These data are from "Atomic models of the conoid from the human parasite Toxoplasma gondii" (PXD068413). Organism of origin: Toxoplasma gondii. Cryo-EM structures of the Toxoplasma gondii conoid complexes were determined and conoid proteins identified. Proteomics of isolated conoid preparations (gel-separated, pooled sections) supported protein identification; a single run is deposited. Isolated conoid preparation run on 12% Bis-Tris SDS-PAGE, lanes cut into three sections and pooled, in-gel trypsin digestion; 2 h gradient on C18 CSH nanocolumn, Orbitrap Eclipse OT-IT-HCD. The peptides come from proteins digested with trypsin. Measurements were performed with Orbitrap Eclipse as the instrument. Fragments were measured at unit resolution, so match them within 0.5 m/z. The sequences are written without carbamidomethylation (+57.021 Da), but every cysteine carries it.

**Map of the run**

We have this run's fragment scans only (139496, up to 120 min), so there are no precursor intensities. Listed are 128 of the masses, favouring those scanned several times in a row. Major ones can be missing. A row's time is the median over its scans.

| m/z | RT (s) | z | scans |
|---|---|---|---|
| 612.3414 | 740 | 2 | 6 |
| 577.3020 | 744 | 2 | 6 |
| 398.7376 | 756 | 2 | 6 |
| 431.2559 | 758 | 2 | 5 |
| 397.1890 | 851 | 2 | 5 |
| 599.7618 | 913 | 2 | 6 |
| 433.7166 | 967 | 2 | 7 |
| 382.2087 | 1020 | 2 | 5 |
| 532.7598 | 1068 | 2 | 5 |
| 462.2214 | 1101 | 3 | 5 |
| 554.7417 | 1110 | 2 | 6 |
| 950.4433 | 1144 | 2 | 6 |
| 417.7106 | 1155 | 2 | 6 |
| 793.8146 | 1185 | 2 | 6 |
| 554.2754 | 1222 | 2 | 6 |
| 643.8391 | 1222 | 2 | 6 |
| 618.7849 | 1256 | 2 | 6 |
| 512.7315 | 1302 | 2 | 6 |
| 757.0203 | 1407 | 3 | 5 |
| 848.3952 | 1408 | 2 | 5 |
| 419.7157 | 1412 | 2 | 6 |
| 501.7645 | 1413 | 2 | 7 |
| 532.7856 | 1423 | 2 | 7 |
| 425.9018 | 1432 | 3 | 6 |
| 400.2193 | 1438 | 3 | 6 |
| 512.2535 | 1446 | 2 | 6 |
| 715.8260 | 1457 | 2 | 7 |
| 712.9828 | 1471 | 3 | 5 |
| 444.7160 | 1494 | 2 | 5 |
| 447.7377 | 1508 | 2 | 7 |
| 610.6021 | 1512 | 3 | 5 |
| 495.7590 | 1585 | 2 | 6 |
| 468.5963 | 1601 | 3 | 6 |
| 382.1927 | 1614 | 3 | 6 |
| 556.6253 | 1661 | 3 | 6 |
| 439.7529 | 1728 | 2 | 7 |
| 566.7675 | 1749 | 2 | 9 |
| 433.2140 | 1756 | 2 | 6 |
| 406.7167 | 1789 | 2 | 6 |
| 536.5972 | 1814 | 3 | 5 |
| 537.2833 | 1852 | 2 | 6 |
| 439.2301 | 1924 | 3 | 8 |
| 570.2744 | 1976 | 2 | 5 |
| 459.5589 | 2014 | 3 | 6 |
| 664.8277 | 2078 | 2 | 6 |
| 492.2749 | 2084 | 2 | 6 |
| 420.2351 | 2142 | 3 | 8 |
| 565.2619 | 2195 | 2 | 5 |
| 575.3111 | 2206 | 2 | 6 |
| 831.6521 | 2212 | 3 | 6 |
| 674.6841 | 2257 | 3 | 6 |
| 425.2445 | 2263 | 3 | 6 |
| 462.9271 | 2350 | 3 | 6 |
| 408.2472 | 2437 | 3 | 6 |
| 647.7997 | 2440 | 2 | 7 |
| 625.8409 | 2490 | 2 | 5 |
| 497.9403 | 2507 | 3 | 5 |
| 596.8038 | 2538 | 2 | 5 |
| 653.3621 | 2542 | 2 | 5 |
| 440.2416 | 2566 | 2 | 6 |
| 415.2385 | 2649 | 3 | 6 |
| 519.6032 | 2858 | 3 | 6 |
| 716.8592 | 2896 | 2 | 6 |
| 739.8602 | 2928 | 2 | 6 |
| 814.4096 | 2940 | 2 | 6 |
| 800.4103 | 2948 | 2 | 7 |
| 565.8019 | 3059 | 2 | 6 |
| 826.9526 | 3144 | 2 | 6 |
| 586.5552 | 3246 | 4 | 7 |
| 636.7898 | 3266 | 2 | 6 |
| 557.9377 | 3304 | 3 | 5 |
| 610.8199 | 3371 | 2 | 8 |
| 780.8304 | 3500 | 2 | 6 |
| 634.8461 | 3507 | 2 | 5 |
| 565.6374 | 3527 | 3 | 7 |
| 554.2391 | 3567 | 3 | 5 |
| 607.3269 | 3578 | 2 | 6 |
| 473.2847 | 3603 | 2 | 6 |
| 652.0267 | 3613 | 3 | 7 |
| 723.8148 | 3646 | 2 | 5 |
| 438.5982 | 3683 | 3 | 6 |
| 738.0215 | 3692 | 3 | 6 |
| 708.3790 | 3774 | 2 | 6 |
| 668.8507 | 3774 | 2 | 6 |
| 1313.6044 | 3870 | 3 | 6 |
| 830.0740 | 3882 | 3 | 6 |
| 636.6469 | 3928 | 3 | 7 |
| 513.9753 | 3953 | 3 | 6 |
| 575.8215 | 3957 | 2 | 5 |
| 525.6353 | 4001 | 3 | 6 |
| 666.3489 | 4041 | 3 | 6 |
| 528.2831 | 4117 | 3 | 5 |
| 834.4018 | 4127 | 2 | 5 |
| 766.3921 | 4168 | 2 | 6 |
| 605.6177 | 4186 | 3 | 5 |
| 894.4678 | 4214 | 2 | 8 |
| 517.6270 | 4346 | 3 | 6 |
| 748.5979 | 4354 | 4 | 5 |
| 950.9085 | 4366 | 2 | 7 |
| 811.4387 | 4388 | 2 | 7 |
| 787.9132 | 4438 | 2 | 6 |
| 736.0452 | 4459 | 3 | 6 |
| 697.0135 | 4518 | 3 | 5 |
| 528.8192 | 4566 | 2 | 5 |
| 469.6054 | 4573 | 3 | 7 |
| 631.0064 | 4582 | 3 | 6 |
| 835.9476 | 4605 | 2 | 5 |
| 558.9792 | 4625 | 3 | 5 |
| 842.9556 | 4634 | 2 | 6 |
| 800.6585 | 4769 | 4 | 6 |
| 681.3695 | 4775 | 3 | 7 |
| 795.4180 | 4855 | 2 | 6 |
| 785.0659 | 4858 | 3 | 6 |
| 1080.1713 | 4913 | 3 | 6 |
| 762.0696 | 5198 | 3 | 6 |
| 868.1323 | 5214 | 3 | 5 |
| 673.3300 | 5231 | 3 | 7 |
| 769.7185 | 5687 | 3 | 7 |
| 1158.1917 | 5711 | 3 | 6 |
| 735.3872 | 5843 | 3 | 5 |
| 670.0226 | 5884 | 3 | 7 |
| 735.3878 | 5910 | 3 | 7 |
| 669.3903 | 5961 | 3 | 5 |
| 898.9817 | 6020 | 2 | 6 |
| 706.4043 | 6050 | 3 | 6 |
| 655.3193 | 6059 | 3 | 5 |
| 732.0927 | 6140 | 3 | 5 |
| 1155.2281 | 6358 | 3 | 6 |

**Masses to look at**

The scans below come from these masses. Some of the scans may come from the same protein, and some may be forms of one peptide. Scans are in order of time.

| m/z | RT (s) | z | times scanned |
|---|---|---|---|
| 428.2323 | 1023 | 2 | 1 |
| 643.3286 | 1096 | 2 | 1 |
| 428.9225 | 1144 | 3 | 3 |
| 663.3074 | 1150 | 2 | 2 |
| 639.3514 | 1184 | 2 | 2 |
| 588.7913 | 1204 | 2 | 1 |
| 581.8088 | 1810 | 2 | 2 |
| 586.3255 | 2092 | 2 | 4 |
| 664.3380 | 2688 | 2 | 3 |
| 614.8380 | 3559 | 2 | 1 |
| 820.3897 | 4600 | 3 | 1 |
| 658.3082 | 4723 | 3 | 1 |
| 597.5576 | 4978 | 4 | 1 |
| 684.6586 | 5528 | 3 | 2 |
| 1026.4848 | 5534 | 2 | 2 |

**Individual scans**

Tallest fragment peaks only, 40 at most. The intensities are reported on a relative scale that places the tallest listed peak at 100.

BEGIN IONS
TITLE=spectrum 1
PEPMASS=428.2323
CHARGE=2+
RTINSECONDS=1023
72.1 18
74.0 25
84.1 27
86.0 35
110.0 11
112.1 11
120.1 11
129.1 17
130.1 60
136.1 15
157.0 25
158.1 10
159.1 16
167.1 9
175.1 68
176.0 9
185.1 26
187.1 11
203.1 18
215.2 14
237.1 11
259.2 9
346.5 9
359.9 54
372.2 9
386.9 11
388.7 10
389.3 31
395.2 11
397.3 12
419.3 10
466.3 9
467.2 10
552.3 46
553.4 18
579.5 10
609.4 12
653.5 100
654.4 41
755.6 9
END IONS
Ions assigned:
389.3  y3
552.3  y4
653.5  y5
203.1  b2
467.2  b4
157.0  y1-H2O
372.2  y3-NH3
185.1  b2-H2O
74.0  a1
175.1  y1 or a2
419.3  prec-H2O++
86.0  imm. L/I
136.1  imm. Y
553.4  y4 13C
654.4  y5 13C
Candidates:
  TTTYTIR	98%
Source protein: Heat shock protein HSP29 (HSP29, A0A125YQI4)

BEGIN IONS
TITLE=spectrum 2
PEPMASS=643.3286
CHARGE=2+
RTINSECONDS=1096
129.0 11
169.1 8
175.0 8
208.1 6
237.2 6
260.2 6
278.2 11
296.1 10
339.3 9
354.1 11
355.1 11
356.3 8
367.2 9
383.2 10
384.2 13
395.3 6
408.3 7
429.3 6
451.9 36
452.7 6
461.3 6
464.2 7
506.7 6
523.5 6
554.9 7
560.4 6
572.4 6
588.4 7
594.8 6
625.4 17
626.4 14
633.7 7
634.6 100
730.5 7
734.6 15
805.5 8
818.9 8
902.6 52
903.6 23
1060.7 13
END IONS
Ions assigned:
175.0  y1
560.4  y5
734.6  y7
805.5  y8
902.6  y9
451.9  y9++
1060.7  y11
384.2  b4
208.1  b2-H2O
296.1  b3-NH3
367.2  b4-NH3
464.2  b5-NH3
634.6  prec-H2O++
903.6  y9 13C
Candidates:
  QPSAPASSTNLGR	99%
Source protein: Uncharacterized protein (TGME49_248690, S8G0I0)

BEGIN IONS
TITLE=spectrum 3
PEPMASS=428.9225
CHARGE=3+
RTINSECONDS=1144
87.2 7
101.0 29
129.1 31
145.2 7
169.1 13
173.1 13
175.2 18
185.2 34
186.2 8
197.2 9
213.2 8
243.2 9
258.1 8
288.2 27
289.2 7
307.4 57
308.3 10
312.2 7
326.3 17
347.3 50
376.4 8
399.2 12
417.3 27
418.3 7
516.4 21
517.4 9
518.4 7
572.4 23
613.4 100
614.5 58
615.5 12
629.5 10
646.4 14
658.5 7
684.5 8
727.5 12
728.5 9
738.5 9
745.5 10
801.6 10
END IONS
Ions assigned: -
Candidates: unidentified

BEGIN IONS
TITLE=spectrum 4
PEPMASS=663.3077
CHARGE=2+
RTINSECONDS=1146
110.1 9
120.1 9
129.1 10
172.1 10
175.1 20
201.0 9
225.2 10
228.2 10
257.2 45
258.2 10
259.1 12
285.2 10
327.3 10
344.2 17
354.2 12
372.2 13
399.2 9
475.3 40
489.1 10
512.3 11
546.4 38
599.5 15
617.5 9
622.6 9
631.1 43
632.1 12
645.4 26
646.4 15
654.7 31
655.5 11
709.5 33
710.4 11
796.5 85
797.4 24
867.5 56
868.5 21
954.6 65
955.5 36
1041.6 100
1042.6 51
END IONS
Ions assigned:
175.1  y1
475.3  y5
546.4  y6
709.5  y7
796.5  y8
867.5  y9
954.6  y10
1041.6  y11
172.1  b3
285.2  b4
372.2  b5
617.5  b8
354.2  b5-H2O
512.3  b7-H2O
599.5  b8-H2O
257.2  a4
344.2  a5 or y3-NH3
654.7  prec-H2O++
710.4  y7 13C
797.4  y8 13C
868.5  y9 13C
955.5  y10 13C
1042.6  y11 13C
Candidates:
  GGGLSSASYAGGGER	99%
Source protein: Uncharacterized protein (TGME49_260520, S8F4B9)

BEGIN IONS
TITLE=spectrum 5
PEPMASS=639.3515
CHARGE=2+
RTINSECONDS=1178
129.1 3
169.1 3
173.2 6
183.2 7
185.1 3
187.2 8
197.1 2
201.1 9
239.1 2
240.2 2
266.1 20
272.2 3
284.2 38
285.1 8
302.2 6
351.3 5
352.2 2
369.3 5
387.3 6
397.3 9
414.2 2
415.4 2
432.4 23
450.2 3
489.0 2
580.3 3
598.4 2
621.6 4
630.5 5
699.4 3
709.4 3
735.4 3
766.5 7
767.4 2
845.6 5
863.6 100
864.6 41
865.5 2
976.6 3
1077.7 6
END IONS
Ions assigned:
450.2  y4
766.5  y8
863.6  y9
432.4  y9++
976.6  y10
489.0  y10++
1077.7  y11
201.1  b2
302.2  b3
415.4  b4
129.1  y1-H2O
845.6  y9-H2O
183.2  b2-H2O
284.2  b3-H2O
397.3  b4-H2O
173.2  a2
387.3  a4
598.4  a7
699.4  a8
630.5  prec-H2O++
767.4  y8 13C
864.6  y9 13C
Candidates:
  VTTIPGGTTTTTK	99%
Source protein: Heat shock protein HSP29 (HSP29, A0A125YQI4)

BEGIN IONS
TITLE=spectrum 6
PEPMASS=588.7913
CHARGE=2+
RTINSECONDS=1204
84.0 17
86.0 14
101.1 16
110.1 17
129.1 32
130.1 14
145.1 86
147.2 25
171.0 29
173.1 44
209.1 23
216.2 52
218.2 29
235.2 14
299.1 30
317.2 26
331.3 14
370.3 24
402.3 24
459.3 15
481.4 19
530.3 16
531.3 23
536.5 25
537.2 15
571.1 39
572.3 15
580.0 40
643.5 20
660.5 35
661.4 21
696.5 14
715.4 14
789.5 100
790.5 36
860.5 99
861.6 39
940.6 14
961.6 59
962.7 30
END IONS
Ions assigned:
147.2  y1
218.2  y2
331.3  y3
402.3  y4
531.3  y5
660.5  y6
789.5  y7
860.5  y8
961.6  y9
481.4  y9++
145.1  b2
216.2  b3
317.2  b4
129.1  y1-H2O
299.1  b4-H2O
370.3  b5-H2O
580.0  prec-H2O++
86.0  imm. L/I
790.5  y7 13C
861.6  y8 13C
962.7  y9 13C
Candidates:
  SGATAEEEALAK	99%
Source protein: Uncharacterized protein (TGME49_248690, S8G0I0)

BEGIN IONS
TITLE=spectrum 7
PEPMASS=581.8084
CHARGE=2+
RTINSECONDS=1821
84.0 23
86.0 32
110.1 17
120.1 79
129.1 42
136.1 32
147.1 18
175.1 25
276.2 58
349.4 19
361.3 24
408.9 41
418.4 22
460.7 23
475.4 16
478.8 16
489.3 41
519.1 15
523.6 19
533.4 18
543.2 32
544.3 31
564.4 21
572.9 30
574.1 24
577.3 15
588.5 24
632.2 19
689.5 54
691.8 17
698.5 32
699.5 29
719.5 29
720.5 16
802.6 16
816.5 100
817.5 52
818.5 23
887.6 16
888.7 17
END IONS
Ions assigned:
175.1  y1
418.4  y4
489.3  y5
588.5  y6
689.5  y7
802.6  y8
361.3  b4 or y3
572.9  prec-H2O++
86.0  imm. L/I
Candidates:
  ASSDLTVAGVSR	99%
Source protein: Uncharacterized protein (TGME49_260520, S8F4B9)

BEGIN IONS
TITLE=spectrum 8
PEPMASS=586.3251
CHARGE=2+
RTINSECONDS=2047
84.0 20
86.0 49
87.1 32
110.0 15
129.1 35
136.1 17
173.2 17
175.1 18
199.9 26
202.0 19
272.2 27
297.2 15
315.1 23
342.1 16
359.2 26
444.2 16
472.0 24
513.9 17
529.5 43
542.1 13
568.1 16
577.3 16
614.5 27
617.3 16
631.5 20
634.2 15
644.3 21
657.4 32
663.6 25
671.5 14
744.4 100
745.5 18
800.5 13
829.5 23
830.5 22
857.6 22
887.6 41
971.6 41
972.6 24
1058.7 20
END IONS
Ions assigned:
175.1  y1
272.2  y2
359.2  y3
529.5  y5
657.4  y6
744.4  y7
857.6  y8
971.6  y9
1058.7  y10
315.1  b3
342.1  y3-NH3
297.2  b3-H2O
173.2  a2
577.3  prec-H2O++
745.5  y7 13C
972.6  y9 13C
Candidates:
  LSNLSQGLSPR	99%
Source protein: Uncharacterized protein (TGME49_260520, S8F4B9)

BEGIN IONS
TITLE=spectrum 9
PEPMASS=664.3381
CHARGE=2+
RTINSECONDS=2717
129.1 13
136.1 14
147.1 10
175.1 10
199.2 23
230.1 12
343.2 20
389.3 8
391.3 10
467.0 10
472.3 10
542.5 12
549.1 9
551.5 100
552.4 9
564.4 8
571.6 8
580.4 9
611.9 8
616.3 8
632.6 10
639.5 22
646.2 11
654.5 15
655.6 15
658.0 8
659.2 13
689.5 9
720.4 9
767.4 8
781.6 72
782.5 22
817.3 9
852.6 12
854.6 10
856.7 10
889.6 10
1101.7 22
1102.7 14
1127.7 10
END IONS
Ions assigned:
175.1  y1
343.2  y3
472.3  y4
571.6  y5
781.6  y7
391.3  y7++
852.6  y8
1127.7  y10
564.4  y10++
856.7  b8
655.6  prec-H2O++
782.5  y7 13C
Candidates:
  LSDCAPLVEAPR	99%
Source protein: Uncharacterized protein (TGME49_260520, S8F4B9)

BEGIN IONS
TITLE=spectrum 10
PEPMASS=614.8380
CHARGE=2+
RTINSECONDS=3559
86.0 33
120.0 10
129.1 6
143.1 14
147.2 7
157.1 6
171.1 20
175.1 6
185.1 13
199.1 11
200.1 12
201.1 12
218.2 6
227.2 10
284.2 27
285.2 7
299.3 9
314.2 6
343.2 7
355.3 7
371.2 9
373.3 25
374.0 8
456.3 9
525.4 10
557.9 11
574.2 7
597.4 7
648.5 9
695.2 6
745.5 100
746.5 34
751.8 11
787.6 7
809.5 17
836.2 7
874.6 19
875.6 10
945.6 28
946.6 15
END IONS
Ions assigned:
175.1  y1
648.5  y5
745.5  y6
373.3  y6++
874.6  y7
945.6  y8
171.1  b2
284.2  b3
355.3  b4
86.0  imm. L/I
746.5  y6 13C
875.6  y7 13C
946.6  y8 13C
Candidates:
  GILAEPPQFTR	99%
Source protein: Uncharacterized protein (TGME49_248690, S8G0I0)

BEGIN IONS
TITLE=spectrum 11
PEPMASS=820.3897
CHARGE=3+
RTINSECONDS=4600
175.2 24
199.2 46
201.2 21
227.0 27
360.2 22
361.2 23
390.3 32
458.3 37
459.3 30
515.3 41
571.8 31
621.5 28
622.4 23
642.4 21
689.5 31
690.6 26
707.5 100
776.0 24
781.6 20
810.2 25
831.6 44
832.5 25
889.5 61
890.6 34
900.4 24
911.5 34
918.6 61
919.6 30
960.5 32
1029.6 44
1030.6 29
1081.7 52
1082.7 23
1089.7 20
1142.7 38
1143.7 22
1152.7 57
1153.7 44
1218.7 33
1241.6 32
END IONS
Ions assigned:
175.2  y1
360.2  y3
459.3  y4
689.5  y6
889.5  y8
960.5  y9
1089.7  y10
1218.7  y11
642.4  b6
1029.6  b9
1142.7  b10
571.8  b10++
1241.6  b11
621.5  b11++
515.3  b9++ or a5
900.4  b8 or y16-H2O++
890.6  y8 13C
1030.6  b9 13C
1143.7  b10 13C
Candidates:
  RGEEAVEEELVEEAAETEVGQR	99%
Source protein: Metallo-beta-lactamase domain-containing protein (TGME49_231150, A0A125YRU0)

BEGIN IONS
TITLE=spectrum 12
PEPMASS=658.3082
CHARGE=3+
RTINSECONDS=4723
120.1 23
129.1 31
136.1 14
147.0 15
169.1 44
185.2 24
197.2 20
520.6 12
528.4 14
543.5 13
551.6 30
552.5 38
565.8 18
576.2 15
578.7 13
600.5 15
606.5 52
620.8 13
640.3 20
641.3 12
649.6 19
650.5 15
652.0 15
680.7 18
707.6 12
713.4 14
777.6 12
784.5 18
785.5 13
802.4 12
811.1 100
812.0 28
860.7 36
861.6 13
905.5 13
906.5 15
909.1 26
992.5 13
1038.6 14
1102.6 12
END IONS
Ions assigned:
147.0  y1
528.4  y4
905.5  y7
992.5  y8
680.7  y11++
811.1  y14++
860.7  y15++
909.1  y16++
606.5  y16+++
620.8  y10-H2O++
129.1  a2 or y1-H2O
120.1  imm. F
Candidates:
  GVPVGGFTEHSDFDFSFK	90%
Source protein: Metallo-beta-lactamase domain-containing protein (TGME49_231150, A0A125YRU0)

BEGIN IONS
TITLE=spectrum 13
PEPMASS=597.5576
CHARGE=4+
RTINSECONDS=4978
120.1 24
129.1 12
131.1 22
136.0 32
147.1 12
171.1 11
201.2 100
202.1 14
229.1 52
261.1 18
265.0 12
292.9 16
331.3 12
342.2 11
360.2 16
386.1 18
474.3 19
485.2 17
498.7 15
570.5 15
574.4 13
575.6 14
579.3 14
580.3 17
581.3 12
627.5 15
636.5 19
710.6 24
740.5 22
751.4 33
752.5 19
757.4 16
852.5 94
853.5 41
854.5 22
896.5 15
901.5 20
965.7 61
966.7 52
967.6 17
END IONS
Ions assigned: -
Candidates: not identified

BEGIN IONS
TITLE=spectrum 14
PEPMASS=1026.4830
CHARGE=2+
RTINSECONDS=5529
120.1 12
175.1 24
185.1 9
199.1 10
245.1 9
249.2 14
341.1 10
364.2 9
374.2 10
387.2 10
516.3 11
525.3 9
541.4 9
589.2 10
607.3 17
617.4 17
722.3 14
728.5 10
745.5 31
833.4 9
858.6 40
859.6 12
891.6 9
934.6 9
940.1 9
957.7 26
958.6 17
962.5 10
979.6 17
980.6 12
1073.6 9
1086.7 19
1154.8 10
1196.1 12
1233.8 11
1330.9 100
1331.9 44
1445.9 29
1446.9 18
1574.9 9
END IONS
Ions assigned:
175.1  y1
387.2  y3
516.3  y4
617.4  y5
745.5  y6
858.6  y7
957.7  y8
1086.7  y9
1233.8  y10
1330.9  y11
1445.9  y12
1574.9  y13
249.2  b2
364.2  b3
607.3  b5
722.3  b6
728.5  y6-NH3
589.2  b5-H2O
859.6  y7 13C
958.6  y8 13C
1331.9  y11 13C
1446.9  y12 13C
Candidates:
  M(+15.99)TDNEDPFEVLQTEIVR	99%
Source protein: Uncharacterized protein (TGME49_260520, S8F4B9)

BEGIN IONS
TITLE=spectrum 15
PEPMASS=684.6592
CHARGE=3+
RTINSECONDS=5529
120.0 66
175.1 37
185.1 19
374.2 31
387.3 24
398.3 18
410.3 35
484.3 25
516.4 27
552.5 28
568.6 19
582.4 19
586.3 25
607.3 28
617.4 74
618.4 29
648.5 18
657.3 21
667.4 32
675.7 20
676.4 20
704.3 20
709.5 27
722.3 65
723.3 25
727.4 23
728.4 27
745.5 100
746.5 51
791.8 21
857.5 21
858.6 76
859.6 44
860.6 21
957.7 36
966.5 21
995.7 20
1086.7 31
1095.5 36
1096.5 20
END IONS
The same neutral mass as scan 14, in a different charge state and at about the same time. Shared peaks include scan 14's y1, y3, y4, y5, y6, y7, y8 and y9.
Ions assigned:
175.1  y1
387.3  y3
516.4  y4
617.4  y5
745.5  y6
858.6  y7
957.7  y8
1086.7  y9
607.3  b5
722.3  b6
410.3  b7++
966.5  b8
1095.5  b9
727.4  y6-H2O
728.4  y6-NH3
704.3  b6-H2O
709.5  b12-H2O++
618.4  y5 13C
723.3  b6 13C
746.5  y6 13C
859.6  y7 13C
1096.5  b9 13C
Candidates:
  M(+15.99)TDNEDPFEVLQTEIVR	99%
Source protein: Uncharacterized protein (TGME49_260520, S8F4B9)

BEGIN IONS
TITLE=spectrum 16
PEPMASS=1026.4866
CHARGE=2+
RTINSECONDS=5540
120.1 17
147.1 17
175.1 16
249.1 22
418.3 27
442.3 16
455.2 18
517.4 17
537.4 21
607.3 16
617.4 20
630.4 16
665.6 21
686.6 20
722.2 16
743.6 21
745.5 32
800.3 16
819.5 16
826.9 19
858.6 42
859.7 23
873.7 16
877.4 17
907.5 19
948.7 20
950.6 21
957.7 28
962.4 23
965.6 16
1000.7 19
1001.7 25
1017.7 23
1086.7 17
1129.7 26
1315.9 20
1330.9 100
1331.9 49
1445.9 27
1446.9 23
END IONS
Same neutral mass as scan 15, at another charge and at about the same time. Recurring here: that scan's b5, b6, y1, y5, y6, y7, y8 and y9.
Ions assigned:
175.1  y1
617.4  y5
745.5  y6
858.6  y7
957.7  y8
1086.7  y9
1330.9  y11
1445.9  y12
249.1  b2
607.3  b5
722.2  b6
819.5  b7
1017.7  prec-H2O++
859.7  y7 13C
1331.9  y11 13C
1446.9  y12 13C
Candidates:
  M(+15.99)TDNEDPFEVLQTEIVR	99%
Source protein: Uncharacterized protein (TGME49_260520, S8F4B9)

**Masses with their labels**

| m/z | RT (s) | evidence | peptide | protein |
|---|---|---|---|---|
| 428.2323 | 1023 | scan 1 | TTTYTIR | HSP29 |
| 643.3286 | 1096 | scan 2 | QPSAPASSTNLGR | Uncharacterized protein (S8G0I0) |
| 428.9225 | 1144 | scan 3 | unlabelled | - |
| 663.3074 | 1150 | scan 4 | GGGLSSASYAGGGER | Uncharacterized protein (S8F4B9) |
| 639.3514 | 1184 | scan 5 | VTTIPGGTTTTTK | HSP29 |
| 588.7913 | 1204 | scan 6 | SGATAEEEALAK | Uncharacterized protein (S8G0I0) |
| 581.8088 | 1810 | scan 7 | ASSDLTVAGVSR | Uncharacterized protein (S8F4B9) |
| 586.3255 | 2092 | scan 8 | LSNLSQGLSPR | Uncharacterized protein (S8F4B9) |
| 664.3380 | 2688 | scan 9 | LSDCAPLVEAPR | Uncharacterized protein (S8F4B9) |
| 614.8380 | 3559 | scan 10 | GILAEPPQFTR | Uncharacterized protein (S8G0I0) |
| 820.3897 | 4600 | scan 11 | RGEEAVEEELVEEAAETEVGQR | Metallo-beta-lactamase domain-containing protein (A0A125YRU0) |
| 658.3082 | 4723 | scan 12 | GVPVGGFTEHSDFDFSFK | Metallo-beta-lactamase domain-containing protein (A0A125YRU0) |
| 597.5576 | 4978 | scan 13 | unlabelled | - |
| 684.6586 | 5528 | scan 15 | M(+15.99)TDNEDPFEVLQTEIVR | Uncharacterized protein (S8F4B9) |
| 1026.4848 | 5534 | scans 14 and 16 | M(+15.99)TDNEDPFEVLQTEIVR | Uncharacterized protein (S8F4B9) |

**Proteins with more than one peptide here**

- Scans 1 and 5: 2 peptides of Heat shock protein HSP29 (HSP29, A0A125YQI4). These scans cover residues 16-35 of its 272 residues.
- Scans 2, 6 and 10: 3 peptides of Uncharacterized protein (TGME49_248690, S8G0I0). These scans cover residues 55-79 and 90-100 of its 248 residues.
- Scans 4, 7, 8, 9, 14, 15 and 16: 5 peptides of Uncharacterized protein (TGME49_260520, S8F4B9). These scans cover residues 177-203, 223-250 and 359-370 of its 742 residues.
- Scans 11 and 12: 2 peptides of Metallo-beta-lactamase domain-containing protein (TGME49_231150, A0A125YRU0). These scans cover residues 499-520 and 602-619 of its 662 residues.